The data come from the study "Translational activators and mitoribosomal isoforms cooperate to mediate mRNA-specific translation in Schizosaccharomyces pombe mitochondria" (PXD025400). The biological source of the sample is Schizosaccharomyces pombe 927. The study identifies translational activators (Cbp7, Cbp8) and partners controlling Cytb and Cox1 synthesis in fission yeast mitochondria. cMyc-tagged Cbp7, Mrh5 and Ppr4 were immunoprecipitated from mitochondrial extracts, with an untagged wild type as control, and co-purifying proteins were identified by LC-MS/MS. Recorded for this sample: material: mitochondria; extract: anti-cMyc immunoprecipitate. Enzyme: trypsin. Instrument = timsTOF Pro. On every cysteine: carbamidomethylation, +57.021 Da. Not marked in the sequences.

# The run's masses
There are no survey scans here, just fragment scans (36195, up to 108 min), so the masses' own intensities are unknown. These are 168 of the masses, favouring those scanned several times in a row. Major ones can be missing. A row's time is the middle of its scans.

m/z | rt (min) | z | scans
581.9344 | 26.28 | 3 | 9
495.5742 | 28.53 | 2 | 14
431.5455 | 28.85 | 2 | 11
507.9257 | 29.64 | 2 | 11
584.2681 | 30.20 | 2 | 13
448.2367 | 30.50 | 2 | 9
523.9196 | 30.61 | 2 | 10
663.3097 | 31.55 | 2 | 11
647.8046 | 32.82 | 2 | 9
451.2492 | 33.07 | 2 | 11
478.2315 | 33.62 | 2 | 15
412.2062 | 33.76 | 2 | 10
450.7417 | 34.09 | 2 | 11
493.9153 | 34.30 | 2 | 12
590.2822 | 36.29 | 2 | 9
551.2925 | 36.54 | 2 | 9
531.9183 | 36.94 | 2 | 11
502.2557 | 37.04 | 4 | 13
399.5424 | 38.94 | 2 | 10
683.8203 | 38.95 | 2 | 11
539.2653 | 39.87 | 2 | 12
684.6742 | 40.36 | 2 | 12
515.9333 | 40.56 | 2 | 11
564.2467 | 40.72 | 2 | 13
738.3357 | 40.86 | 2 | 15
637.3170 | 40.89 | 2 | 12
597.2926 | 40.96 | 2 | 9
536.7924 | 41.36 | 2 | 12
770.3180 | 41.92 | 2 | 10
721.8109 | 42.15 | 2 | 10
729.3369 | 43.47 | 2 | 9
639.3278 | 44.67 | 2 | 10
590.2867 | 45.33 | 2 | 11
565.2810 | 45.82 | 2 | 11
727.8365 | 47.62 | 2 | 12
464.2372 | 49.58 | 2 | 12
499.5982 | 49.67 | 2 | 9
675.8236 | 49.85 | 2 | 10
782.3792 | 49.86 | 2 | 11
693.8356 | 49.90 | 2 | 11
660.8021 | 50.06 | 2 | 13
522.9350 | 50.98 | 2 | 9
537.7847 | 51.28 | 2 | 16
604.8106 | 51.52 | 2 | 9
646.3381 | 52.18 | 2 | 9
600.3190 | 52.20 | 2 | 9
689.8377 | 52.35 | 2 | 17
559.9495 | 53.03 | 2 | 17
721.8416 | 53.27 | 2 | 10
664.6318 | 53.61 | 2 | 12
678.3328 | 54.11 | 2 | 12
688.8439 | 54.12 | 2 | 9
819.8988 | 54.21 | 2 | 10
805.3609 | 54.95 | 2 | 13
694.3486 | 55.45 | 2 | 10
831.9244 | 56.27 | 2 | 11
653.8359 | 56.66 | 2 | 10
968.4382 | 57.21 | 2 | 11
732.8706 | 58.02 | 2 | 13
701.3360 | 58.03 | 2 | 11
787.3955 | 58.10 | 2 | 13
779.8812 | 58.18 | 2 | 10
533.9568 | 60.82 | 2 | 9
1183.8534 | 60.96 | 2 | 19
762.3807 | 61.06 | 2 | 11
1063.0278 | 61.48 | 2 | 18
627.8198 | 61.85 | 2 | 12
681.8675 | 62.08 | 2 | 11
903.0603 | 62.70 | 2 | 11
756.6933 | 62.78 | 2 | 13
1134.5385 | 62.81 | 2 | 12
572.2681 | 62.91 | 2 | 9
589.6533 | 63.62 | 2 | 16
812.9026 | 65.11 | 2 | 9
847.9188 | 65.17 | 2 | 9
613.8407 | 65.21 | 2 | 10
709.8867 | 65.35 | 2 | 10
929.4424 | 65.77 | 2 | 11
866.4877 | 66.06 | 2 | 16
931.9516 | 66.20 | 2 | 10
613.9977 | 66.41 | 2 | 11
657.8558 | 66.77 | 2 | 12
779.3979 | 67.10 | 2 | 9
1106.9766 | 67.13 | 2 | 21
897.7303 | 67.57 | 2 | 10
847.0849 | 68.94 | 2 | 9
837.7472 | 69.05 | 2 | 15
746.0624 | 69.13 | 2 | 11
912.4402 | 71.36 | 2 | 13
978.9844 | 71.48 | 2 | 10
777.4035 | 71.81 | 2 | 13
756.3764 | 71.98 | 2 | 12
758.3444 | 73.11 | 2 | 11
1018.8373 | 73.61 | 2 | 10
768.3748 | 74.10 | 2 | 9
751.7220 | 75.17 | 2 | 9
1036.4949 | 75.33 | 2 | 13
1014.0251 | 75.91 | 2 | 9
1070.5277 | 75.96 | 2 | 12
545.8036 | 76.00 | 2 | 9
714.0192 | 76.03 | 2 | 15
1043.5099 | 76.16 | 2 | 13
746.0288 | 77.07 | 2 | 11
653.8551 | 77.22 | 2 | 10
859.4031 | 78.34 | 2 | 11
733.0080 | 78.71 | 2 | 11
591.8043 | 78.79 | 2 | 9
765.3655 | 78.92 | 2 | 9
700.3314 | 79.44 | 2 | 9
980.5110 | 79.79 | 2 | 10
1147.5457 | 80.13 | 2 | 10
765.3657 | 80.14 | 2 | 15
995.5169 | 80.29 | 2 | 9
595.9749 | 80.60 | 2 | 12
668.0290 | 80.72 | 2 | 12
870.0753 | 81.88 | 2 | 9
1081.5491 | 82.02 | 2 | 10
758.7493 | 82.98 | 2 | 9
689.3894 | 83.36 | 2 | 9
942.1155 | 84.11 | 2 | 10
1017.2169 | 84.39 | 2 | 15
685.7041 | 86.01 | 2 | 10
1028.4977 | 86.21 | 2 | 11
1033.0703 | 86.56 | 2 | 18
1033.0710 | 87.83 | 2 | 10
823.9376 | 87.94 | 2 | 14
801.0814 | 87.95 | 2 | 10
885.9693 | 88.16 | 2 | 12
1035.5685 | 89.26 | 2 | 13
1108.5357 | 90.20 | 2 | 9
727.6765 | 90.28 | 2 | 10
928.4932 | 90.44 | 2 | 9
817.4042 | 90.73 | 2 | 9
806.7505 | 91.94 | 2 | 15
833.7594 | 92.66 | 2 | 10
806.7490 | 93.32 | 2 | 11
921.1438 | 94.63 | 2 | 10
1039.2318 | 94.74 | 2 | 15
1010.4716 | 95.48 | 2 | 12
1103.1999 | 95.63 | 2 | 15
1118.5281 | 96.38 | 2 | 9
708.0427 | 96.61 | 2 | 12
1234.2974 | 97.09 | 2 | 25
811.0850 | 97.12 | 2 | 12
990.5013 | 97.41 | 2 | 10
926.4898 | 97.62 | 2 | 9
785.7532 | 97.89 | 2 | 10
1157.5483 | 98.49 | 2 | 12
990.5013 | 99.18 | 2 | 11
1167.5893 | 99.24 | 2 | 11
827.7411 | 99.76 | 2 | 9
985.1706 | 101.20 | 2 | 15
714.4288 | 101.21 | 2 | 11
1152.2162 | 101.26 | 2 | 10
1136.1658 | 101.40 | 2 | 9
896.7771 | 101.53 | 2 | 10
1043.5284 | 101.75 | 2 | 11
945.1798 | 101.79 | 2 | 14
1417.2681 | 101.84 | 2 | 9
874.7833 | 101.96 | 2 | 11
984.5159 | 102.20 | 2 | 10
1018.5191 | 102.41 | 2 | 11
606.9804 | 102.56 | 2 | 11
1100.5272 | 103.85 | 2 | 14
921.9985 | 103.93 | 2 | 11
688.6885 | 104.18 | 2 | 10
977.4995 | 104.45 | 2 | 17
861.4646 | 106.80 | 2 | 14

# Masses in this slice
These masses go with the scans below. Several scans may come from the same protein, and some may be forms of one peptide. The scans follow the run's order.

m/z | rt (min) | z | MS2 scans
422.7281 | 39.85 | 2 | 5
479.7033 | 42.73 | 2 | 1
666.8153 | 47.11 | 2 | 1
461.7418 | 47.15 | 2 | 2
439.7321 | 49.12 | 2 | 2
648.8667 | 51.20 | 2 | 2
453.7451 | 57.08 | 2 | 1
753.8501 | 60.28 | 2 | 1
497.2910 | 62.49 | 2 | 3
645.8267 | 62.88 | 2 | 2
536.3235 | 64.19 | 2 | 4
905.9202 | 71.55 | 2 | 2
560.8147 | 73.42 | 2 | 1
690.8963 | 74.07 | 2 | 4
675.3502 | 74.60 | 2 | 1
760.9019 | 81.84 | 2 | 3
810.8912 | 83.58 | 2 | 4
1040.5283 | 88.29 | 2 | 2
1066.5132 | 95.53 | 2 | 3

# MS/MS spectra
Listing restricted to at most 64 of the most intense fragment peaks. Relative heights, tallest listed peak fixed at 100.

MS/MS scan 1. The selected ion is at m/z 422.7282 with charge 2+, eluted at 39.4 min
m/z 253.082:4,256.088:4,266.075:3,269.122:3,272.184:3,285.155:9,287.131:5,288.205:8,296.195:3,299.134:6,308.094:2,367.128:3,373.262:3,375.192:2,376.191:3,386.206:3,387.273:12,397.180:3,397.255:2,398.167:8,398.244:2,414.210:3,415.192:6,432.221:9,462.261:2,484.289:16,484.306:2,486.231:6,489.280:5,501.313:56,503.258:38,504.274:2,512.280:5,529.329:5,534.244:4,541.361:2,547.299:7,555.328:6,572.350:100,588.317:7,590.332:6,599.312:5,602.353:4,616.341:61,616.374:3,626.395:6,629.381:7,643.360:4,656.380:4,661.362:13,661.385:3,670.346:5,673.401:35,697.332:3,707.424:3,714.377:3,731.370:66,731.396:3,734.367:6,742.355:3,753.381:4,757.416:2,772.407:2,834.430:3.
Hits:
1) LDLAQER (99%)
Fragment matches:
y3-H2O	414.210
y3-NH3	415.192
y3	432.221
y4-NH3	486.231
y4	503.258
y5-NH3	599.312
y5	616.341
b6	670.346
y6	731.370

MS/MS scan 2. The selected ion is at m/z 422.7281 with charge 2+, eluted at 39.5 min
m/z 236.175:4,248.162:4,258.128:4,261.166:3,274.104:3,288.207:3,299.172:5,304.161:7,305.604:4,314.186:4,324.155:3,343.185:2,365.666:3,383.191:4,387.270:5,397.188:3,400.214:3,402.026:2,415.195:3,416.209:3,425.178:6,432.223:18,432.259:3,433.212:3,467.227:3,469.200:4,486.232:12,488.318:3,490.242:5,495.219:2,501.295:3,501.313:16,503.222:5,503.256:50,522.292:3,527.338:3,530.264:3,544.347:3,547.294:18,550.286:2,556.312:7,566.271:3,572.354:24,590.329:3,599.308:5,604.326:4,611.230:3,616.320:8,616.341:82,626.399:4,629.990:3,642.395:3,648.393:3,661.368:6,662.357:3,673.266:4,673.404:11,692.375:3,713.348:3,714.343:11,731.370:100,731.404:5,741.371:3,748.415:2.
The same precursor as scan 1 and at about the same time. Recurring here: scan 1's y3, y4, y5 and y6.
Hits:
1) LDLAQER (99%)
Fragment matches:
y2	304.161
y3-NH3	415.195
y3	432.223
y4-NH3	486.232
y4	503.256
y5-NH3	599.308
y5	616.341
y6-H2O	713.348
y6-NH3	714.343
y6	731.370

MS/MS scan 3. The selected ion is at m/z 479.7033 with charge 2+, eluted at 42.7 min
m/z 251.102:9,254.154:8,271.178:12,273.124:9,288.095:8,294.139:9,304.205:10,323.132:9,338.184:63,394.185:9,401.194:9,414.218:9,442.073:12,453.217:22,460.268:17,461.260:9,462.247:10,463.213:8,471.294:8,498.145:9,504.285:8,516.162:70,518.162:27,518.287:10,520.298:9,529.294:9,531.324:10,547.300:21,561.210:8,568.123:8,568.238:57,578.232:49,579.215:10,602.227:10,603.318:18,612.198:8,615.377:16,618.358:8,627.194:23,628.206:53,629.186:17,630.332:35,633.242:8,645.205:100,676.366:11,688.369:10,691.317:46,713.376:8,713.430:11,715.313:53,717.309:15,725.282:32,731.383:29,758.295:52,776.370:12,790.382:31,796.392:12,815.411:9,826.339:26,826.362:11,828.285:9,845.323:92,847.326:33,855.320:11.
Hits:
1) DQFDDYR (90%)
Fragment matches:
y2	338.184
y3	453.217
y4	568.238
y5	715.313
y6-NH3	826.339

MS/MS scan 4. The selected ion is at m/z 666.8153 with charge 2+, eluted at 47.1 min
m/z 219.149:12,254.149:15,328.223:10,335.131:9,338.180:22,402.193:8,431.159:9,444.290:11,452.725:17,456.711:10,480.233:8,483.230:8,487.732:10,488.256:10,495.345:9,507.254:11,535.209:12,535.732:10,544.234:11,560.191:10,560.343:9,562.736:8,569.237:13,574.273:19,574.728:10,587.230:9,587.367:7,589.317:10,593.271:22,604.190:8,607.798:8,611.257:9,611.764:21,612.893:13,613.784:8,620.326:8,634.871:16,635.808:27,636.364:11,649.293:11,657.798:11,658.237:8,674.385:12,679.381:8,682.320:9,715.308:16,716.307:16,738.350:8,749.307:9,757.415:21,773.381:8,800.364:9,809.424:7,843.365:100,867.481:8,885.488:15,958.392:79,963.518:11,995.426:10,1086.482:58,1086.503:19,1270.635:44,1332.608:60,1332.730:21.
Hits:
1) FVKDQFDDYR (99%)
Fragment matches:
a2	219.149
y2	338.180
y9²⁺	593.271
precursor-H2O²⁺	657.798
y5	715.308
y6	843.365
y7	958.392
y8	1086.482

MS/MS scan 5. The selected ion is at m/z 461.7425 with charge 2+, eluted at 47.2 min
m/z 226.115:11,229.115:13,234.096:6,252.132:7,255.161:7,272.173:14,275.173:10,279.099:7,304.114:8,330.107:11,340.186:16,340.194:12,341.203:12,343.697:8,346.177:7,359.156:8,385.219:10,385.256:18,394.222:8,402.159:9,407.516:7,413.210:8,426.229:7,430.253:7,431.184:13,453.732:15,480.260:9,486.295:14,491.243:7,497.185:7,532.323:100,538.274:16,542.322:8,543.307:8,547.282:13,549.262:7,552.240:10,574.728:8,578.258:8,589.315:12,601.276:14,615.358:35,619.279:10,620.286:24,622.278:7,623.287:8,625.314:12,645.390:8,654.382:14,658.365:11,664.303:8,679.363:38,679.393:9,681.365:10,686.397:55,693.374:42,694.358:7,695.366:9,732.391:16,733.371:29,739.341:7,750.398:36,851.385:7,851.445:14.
Hits:
1) ATAM(+15.99)FIPR (99%)
Fragment matches:
b3-H2O	226.115
y2	272.173
y5²⁺	340.186
y3	385.256
y7²⁺	426.229
y4	532.323
y5	679.363
y6-CH4SO	686.397
y6-NH3	733.371
y6	750.398
y7	851.445

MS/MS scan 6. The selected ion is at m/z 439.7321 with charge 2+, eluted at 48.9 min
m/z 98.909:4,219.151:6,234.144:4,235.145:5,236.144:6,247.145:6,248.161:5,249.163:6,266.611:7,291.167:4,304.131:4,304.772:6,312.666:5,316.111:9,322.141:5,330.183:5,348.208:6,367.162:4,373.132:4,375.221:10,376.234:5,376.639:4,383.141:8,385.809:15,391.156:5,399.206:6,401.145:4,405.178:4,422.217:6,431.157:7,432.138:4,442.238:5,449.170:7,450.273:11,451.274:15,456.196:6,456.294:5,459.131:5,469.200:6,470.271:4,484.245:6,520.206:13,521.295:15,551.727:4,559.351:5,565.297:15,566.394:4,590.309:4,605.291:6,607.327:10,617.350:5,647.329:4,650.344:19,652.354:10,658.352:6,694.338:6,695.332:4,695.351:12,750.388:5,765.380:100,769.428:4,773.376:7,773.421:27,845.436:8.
Hits:
1) IAEDFGVK (60%)
Fragment matches:
internal-AED	316.111
internal-EDFG	449.170
y4	450.273
y5	565.297
y6	694.338
y7	765.380

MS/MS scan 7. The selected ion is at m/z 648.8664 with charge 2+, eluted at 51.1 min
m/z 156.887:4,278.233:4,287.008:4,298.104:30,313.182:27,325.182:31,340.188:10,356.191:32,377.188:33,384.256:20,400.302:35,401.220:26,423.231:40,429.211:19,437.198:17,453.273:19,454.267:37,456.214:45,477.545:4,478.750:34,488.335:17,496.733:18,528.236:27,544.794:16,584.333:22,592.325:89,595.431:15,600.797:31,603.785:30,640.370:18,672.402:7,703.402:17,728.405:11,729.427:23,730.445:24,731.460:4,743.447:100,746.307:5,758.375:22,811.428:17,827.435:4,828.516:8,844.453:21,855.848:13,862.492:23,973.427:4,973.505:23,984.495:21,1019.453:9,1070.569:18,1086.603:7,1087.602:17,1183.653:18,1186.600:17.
Hits:
1) LPLEDKLNQAR (99%)
Fragment matches:
b6-NH3²⁺	340.188
internal-LNQ	356.191
b4	453.273
y8-NH3²⁺	478.750
y10²⁺	592.325
y6	729.427
y7-NH3	827.435
y7	844.453
y8	973.505
y9	1086.603
y10	1183.653

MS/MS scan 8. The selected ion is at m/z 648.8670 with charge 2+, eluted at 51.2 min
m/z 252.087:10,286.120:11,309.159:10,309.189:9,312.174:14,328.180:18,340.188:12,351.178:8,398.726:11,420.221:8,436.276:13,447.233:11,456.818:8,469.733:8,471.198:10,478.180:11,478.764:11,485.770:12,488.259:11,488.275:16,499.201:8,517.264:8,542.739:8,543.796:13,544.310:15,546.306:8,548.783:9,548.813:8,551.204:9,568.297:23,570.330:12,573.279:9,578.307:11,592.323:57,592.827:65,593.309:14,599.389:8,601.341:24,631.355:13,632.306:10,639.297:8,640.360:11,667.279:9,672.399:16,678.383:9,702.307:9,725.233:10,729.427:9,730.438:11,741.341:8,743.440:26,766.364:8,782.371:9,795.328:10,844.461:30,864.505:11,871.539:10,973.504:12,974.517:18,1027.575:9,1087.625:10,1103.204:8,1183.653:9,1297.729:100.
Same precursor as scan 7 and at about the same time. Shared peaks include scan 7's y6, y7, y8, y10 and y10²⁺.
Hits:
1) LPLEDKLNQAR (99%)
Fragment matches:
b6-NH3²⁺	340.188
y4	488.259
y9²⁺	543.796
b5	568.297
y10²⁺	592.323
y10²⁺+i	592.827
y5	601.341
precursor-NH3²⁺	640.360
b6-H2O	678.383
y6	729.427
y7	844.461
y8	973.504
y10	1183.653

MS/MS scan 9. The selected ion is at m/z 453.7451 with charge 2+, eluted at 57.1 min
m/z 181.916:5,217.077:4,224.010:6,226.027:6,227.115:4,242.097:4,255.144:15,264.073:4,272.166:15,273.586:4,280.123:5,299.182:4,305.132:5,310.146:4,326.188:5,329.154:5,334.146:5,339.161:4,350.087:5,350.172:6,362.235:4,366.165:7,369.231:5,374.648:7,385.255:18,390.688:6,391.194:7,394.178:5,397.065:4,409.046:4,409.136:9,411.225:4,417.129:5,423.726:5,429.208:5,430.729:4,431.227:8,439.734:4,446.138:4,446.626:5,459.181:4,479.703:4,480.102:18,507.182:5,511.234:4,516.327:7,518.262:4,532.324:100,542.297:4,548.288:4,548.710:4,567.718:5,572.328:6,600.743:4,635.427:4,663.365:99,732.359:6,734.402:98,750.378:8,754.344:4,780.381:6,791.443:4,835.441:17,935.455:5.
Against scan 5, this peptide measures about 15.99 Da lighter. Shared peaks include that scan's y3 and y4. Moved by the same mass: that scan's y5 to 663.365, y6 to 734.402, y7 to 835.441.
Hits:
1) ATAMFIPR (99%)
Fragment matches:
y2-NH3	255.144
y3	385.255
y4	532.324
y5	663.365
y6	734.402
y7	835.441

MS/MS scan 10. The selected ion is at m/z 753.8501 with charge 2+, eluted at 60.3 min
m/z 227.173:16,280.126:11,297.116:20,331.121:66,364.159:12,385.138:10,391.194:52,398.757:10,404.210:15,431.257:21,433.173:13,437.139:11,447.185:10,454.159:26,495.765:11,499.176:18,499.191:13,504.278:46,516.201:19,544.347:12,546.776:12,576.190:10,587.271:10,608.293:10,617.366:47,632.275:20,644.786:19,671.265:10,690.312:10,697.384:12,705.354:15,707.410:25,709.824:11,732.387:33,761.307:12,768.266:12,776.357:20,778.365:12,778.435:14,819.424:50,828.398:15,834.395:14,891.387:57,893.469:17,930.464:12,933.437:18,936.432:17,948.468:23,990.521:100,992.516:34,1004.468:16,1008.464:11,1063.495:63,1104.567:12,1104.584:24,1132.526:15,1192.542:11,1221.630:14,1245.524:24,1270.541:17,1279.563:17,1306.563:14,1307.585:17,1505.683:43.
Hits:
1) SIDQDESDILSER (99%)
Fragment matches:
y3	391.194
y4	504.278
y10-H2O²⁺	587.271
y5	617.366
y11-H2O²⁺	644.786
y6	732.387
y7	819.424
y8-H2O	930.464
y8	948.468
y9	1063.495
y11	1306.563
Likely interfering peptide: SNEANPDAYINGIK, charge 2, m/z 753.37; its peaks: y5 544.347, y6 707.410, y8 893.469, y9 990.521, y10 1104.567

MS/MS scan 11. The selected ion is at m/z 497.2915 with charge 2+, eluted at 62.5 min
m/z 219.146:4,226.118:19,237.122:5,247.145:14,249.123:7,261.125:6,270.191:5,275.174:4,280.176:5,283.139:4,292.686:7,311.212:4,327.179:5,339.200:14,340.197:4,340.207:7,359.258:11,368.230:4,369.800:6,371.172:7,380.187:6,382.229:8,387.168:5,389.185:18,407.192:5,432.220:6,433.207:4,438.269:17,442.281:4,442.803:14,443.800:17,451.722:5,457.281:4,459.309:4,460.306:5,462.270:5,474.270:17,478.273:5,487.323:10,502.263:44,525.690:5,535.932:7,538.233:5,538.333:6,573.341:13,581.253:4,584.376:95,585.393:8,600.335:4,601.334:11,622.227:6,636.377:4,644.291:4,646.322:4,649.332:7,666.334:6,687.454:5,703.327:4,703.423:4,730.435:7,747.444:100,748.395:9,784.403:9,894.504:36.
Hits:
1) VFYPQIVK (99%)
Fragment matches:
a2	219.146
b2	247.145
internal-PQI	339.200
internal-YPQ	389.185
internal-PQIV	438.269
y4	487.323
internal-YPQI	502.263
y5	584.376
y6	747.444
b6	748.395
y7	894.504

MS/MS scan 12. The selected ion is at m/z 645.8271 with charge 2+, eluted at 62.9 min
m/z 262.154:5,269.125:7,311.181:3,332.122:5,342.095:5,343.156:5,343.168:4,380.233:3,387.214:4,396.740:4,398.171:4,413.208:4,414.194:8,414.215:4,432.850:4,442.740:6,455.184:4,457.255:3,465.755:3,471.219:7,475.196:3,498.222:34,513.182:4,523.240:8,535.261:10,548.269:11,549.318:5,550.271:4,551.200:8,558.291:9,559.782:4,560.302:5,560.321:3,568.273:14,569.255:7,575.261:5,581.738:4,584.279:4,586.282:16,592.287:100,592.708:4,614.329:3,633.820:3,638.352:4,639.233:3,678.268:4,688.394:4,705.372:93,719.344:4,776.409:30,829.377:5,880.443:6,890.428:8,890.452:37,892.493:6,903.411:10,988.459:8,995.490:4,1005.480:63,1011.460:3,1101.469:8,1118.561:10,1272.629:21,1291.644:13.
Hits:
1) TALDNAIGCISR (99%)
Fragment matches:
y2	262.154
b5-NH3	498.222
y4	535.261
a6	558.291
y10²⁺	559.782
b6-H2O	568.273
b6-NH3	569.255
y5-NH3	575.261
b6	586.282
y5	592.287
y6	705.372
y7	776.409
y8	890.452
y9-NH3	988.459
y9	1005.480
y10	1118.561

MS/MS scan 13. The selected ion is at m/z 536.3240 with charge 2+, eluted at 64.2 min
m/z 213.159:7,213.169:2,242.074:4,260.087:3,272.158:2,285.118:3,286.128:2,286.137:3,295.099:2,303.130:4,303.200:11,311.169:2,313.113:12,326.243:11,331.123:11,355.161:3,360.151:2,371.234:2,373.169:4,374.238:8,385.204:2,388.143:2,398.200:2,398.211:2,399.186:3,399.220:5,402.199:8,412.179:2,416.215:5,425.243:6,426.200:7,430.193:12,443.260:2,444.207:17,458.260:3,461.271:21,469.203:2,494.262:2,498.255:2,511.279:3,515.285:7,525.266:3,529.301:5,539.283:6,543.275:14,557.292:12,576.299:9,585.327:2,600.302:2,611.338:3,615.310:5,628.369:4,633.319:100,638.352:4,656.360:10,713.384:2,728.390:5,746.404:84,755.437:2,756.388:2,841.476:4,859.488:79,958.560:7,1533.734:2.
Hits:
1) LVLLGDSAVGK (99%)
Fragment matches:
b2	213.159
internal-GDS-H2O	242.074
internal-GDS	260.087
internal-LGD	286.137
y3	303.200
b3	326.243
internal-GDSA	331.123
internal-LGDS	373.169
y4	374.238
internal-LLGD	399.220
y5-H2O	443.260
y5	461.271
y6	576.299
y7-H2O	615.310
y7	633.319
y8-H2O	728.390
y8	746.404
y9-H2O	841.476
y9	859.488
y10	958.560

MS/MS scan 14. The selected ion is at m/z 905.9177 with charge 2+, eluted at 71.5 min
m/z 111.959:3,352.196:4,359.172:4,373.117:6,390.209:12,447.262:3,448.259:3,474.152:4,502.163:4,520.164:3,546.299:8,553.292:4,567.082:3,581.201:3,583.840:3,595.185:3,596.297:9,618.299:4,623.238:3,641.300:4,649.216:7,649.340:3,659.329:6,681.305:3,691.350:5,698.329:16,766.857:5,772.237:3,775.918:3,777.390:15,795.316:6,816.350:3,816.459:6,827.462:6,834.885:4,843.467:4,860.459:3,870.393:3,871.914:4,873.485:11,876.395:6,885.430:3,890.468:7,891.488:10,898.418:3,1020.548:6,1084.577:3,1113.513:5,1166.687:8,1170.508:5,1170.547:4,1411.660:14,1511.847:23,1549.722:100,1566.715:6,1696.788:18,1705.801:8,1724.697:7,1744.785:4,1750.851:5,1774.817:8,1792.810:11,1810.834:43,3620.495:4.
Hits:
1) GGFPGPQGPFYCGVGTGR (90%)
Fragment matches:
b4	359.172
y4	390.209
y6	546.299
b7	641.300
b8-NH3	681.305
b8	698.329
y15-NH3²⁺	766.857
y10	1113.513
y15	1549.722
y16	1696.788
precursor	1810.834

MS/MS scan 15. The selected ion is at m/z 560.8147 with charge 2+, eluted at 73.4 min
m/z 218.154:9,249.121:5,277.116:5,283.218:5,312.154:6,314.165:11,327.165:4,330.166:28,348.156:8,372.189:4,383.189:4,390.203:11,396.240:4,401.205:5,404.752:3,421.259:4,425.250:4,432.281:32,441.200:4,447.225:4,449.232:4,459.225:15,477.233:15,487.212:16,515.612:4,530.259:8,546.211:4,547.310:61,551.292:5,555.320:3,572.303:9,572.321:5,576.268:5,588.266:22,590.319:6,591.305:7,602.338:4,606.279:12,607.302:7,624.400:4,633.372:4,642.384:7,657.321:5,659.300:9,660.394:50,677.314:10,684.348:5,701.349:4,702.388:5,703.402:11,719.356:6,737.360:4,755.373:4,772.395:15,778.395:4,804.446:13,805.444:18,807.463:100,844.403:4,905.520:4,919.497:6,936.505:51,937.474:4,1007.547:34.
Hits:
1) LAEFIDTLAK (99%)
Fragment matches:
internal-IDT-H2O	312.154
internal-IDT	330.166
internal-AEF	348.156
internal-EFI	390.203
internal-DTLA	401.205
y4	432.281
internal-FIDT	477.233
y5	547.310
y6-H2O	642.384
y6	660.394
b7-H2O	772.395
y7	807.463
y8	936.505
y9	1007.547

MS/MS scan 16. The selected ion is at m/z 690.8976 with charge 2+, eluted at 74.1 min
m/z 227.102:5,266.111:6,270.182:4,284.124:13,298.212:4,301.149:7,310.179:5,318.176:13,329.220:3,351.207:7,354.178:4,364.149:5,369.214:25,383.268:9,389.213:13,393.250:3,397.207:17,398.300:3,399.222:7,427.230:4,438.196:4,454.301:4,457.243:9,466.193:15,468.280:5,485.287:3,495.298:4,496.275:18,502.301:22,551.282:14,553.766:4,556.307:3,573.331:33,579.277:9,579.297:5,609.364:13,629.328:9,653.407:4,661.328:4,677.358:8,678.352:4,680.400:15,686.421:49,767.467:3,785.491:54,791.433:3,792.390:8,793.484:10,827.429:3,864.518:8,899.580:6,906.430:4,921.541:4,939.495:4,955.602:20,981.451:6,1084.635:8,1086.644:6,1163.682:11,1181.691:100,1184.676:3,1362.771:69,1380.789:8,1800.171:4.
Hits:
1) QAPEGIVIALAGNK (99%)
Fragment matches:
internal-PE	227.102
internal-GIV	270.182
internal-PEG	284.124
internal-IAL	298.212
y3-NH3	301.149
y3	318.176
internal-GIVI	383.268
y4	389.213
y8²⁺	393.250
internal-PEGI	397.207
internal-EGIV	399.222
b5-NH3	466.193
internal-PEGIV	496.275
y5	502.301
y6-NH3	556.307
y6	573.331
b6-NH3	579.277
internal-PEGIVI	609.364
b7-H2O	677.358
b7-NH3	678.352
y7	686.421
y8	785.491
b8-NH3	791.433
y10	955.602
y11	1084.635
y12-H2O	1163.682
y12	1181.691
precursor	1380.789
Likely interfering peptide: FSELNYTAFYK, charge 2, m/z 691.83; its peaks: y2 310.179, b3 364.149, y3 457.243, y5 629.328, y6 792.390

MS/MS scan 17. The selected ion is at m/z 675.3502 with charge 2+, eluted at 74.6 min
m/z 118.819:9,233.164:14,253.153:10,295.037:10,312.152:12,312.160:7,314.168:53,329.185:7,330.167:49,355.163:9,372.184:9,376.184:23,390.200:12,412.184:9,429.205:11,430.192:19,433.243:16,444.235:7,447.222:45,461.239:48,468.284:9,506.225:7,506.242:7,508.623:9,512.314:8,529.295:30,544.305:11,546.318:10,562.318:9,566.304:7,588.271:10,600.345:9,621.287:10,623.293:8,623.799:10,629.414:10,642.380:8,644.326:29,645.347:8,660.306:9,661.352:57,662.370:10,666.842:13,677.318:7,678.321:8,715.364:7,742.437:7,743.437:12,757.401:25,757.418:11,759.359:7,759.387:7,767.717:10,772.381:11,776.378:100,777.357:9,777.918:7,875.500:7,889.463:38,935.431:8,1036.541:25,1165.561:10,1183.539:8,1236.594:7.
Compared with scan 15, the neutral mass is about 229.07 Da heavier. Moved by the same mass: scan 15's y4 to 661.352 (y6 here), y5 to 776.378 (y7 here), y6 to 889.463 (y8 here), y7 to 1036.541 (y9 here), y8 to 1165.561 (y10 here).
Hits:
1) LAEFIDTLAKDN (99%)
Fragment matches:
b3	314.168
internal-IDT	330.167
y3	376.184
internal-EFI	390.200
y4-H2O	429.205
y4-NH3	430.192
a4	433.243
y4	447.222
b4	461.239
y6-NH3	644.326
y6	661.352
precursor-NH3²⁺	666.842
y7-NH3	759.359
b7-H2O	772.381
y7	776.378
y8	889.463
y9	1036.541
y10	1165.561
y11	1236.594

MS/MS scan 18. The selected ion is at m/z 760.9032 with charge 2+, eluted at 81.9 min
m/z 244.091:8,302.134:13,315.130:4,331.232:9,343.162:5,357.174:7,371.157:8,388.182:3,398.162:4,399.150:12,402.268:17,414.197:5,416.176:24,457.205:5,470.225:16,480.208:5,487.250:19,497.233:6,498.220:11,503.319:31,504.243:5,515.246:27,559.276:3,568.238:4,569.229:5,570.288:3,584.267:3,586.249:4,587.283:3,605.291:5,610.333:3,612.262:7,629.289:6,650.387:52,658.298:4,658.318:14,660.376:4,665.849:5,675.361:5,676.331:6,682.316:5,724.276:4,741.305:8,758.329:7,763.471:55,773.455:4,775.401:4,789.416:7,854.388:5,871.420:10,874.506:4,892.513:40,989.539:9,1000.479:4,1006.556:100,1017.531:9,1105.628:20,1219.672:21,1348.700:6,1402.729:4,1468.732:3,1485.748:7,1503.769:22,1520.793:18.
Hits:
1) TAENVNELFTAIAK (99%)
Fragment matches:
internal-EN	244.091
b3	302.134
internal-AEN	315.130
y3	331.232
internal-ENV	343.162
internal-NEL	357.174
a4	388.182
b4-H2O	398.162
b4-NH3	399.150
y4	402.268
internal-AENV	414.197
b4	416.176
internal-ENVN	457.205
a5	487.250
b5-H2O	497.233
b5-NH3	498.220
y5	503.319
internal-NELF	504.243
b5	515.246
y11²⁺	610.333
b6-NH3	612.262
b6	629.289
y6	650.387
y12-H2O²⁺	665.849
b7-NH3	741.305
b7	758.329
y7	763.471
b8-NH3	854.388
b8	871.420
y8-H2O	874.506
y8	892.513
y9-NH3	989.539
b9-H2O	1000.479
y9	1006.556
y10	1105.628
y11	1219.672
y12	1348.700
y13-NH3	1402.729
precursor	1520.793

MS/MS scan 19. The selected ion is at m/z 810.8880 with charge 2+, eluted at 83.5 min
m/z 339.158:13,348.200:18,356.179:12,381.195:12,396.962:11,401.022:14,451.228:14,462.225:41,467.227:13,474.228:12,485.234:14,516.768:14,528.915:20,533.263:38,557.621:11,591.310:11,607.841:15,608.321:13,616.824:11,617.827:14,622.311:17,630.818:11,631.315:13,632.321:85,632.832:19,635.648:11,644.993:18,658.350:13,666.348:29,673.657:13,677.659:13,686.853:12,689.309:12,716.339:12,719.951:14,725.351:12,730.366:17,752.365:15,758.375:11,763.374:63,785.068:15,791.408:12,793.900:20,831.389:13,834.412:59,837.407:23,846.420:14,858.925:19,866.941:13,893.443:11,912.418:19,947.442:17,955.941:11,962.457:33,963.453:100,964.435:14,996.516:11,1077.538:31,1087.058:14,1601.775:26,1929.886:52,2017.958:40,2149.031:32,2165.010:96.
Hits: no confident match

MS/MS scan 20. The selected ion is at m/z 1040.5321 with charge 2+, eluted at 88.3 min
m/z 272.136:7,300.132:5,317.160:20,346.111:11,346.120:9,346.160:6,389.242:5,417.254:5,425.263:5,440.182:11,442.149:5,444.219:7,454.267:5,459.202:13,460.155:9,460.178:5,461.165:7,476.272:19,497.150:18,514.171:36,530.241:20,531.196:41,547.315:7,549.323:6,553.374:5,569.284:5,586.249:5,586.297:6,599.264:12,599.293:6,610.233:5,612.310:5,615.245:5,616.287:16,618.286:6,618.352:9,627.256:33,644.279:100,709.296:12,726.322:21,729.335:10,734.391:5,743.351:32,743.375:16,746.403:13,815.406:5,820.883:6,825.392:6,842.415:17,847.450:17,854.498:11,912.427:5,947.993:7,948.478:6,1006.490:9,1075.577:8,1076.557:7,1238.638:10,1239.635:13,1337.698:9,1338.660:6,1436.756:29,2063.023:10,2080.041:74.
Hits:
1) NANCAIVVYDITQAASLEK (90%)
Fragment matches:
a3	272.136
b3	300.132
internal-ANC	346.120
y3	389.242
b4-H2O	442.149
internal-NCAI	459.202
b4	460.155
y4	476.272
b5-NH3	514.171
b5	531.196
y5	547.315
a6	616.287
y6	618.352
b6-NH3	627.256
b6	644.279
b7-NH3	726.322
b7	743.351
y7	746.403
b8-NH3	825.392
b8	842.415
y8	847.450
y17²⁺	947.993
y10	1075.577
y11	1238.638
y11+i	1239.635
y12	1337.698
y13	1436.756
precursor	2080.041

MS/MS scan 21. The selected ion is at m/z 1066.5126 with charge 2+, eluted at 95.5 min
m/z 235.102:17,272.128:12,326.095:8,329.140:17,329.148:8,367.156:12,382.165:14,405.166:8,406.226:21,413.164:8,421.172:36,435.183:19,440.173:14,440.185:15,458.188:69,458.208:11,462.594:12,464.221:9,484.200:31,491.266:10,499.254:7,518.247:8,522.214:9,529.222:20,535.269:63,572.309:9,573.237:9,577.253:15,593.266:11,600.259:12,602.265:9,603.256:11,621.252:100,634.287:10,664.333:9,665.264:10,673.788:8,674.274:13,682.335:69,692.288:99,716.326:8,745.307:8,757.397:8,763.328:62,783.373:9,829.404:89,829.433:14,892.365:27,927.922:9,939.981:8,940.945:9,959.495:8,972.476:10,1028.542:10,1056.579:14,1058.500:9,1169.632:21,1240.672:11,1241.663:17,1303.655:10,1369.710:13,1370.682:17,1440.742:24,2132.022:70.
Hits:
1) ADAEAYAAEANLLFFETSAK (99%)
Fragment matches:
y4	406.226
b5-H2O	440.173
b5	458.188
y5-NH3	518.247
y5	535.269
b6	621.252
y6-H2O	664.333
b7-H2O	674.274
y6	682.335
b7	692.288
b8-H2O	745.307
b8	763.328
y7	829.404
b9	892.365
y10	1169.632
y11	1240.672
y12	1369.710
y13	1440.742
precursor	2132.022

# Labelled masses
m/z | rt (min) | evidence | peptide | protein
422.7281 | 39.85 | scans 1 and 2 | LDLAQER | ypt5
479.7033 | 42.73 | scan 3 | DQFDDYR | ypt5
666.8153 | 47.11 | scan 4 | FVKDQFDDYR | ypt5
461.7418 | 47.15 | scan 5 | ATAM(+15.99)FIPR | gpt2
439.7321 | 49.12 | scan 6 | IAEDFGVK (uncertain) | gln1, if the peptide is right
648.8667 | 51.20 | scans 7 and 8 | LPLEDKLNQAR | ypt5
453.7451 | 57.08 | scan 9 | ATAMFIPR | gpt2
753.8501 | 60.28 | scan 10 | SIDQDESDILSER | kap123
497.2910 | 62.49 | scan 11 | VFYPQIVK | kap123
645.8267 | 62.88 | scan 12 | TALDNAIGCISR | kap123
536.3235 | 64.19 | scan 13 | LVLLGDSAVGK | ypt5
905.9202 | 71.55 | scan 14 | GGFPGPQGPFYCGVGTGR | gln1
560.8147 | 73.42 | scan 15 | LAEFIDTLAK | omt2
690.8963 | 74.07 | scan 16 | QAPEGIVIALAGNK | ypt5
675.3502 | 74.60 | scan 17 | LAEFIDTLAKDN | omt2
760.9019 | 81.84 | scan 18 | TAENVNELFTAIAK | ypt5
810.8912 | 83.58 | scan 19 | unknown | -
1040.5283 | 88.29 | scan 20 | NANCAIVVYDITQAASLEK | ypt5
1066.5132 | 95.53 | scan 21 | ADAEAYAAEANLLFFETSAK | ypt5

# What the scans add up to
- Scans 1, 2, 3, 4, 7, 8, 13, 16, 18, 20 and 21: 9 peptides of GTP-binding protein ypt5 (ypt5, P36586). These scans cover residues 17-27, 34-43, 87-105, 116-136, 142-175 and 177-187 of its 211 residues.
- Scans 10, 11 and 12: 3 peptides of Probable importin subunit beta-4 (kap123, O60100). These scans cover residues 603-615, 853-860 and 951-962 of its 1067 residues.
- Scans 15 and 17: 2 peptides of Pterin-4-alpha-carbinolamine dehydratase (omt2, O42658). These scans cover residues 85-96 of its 96 residues.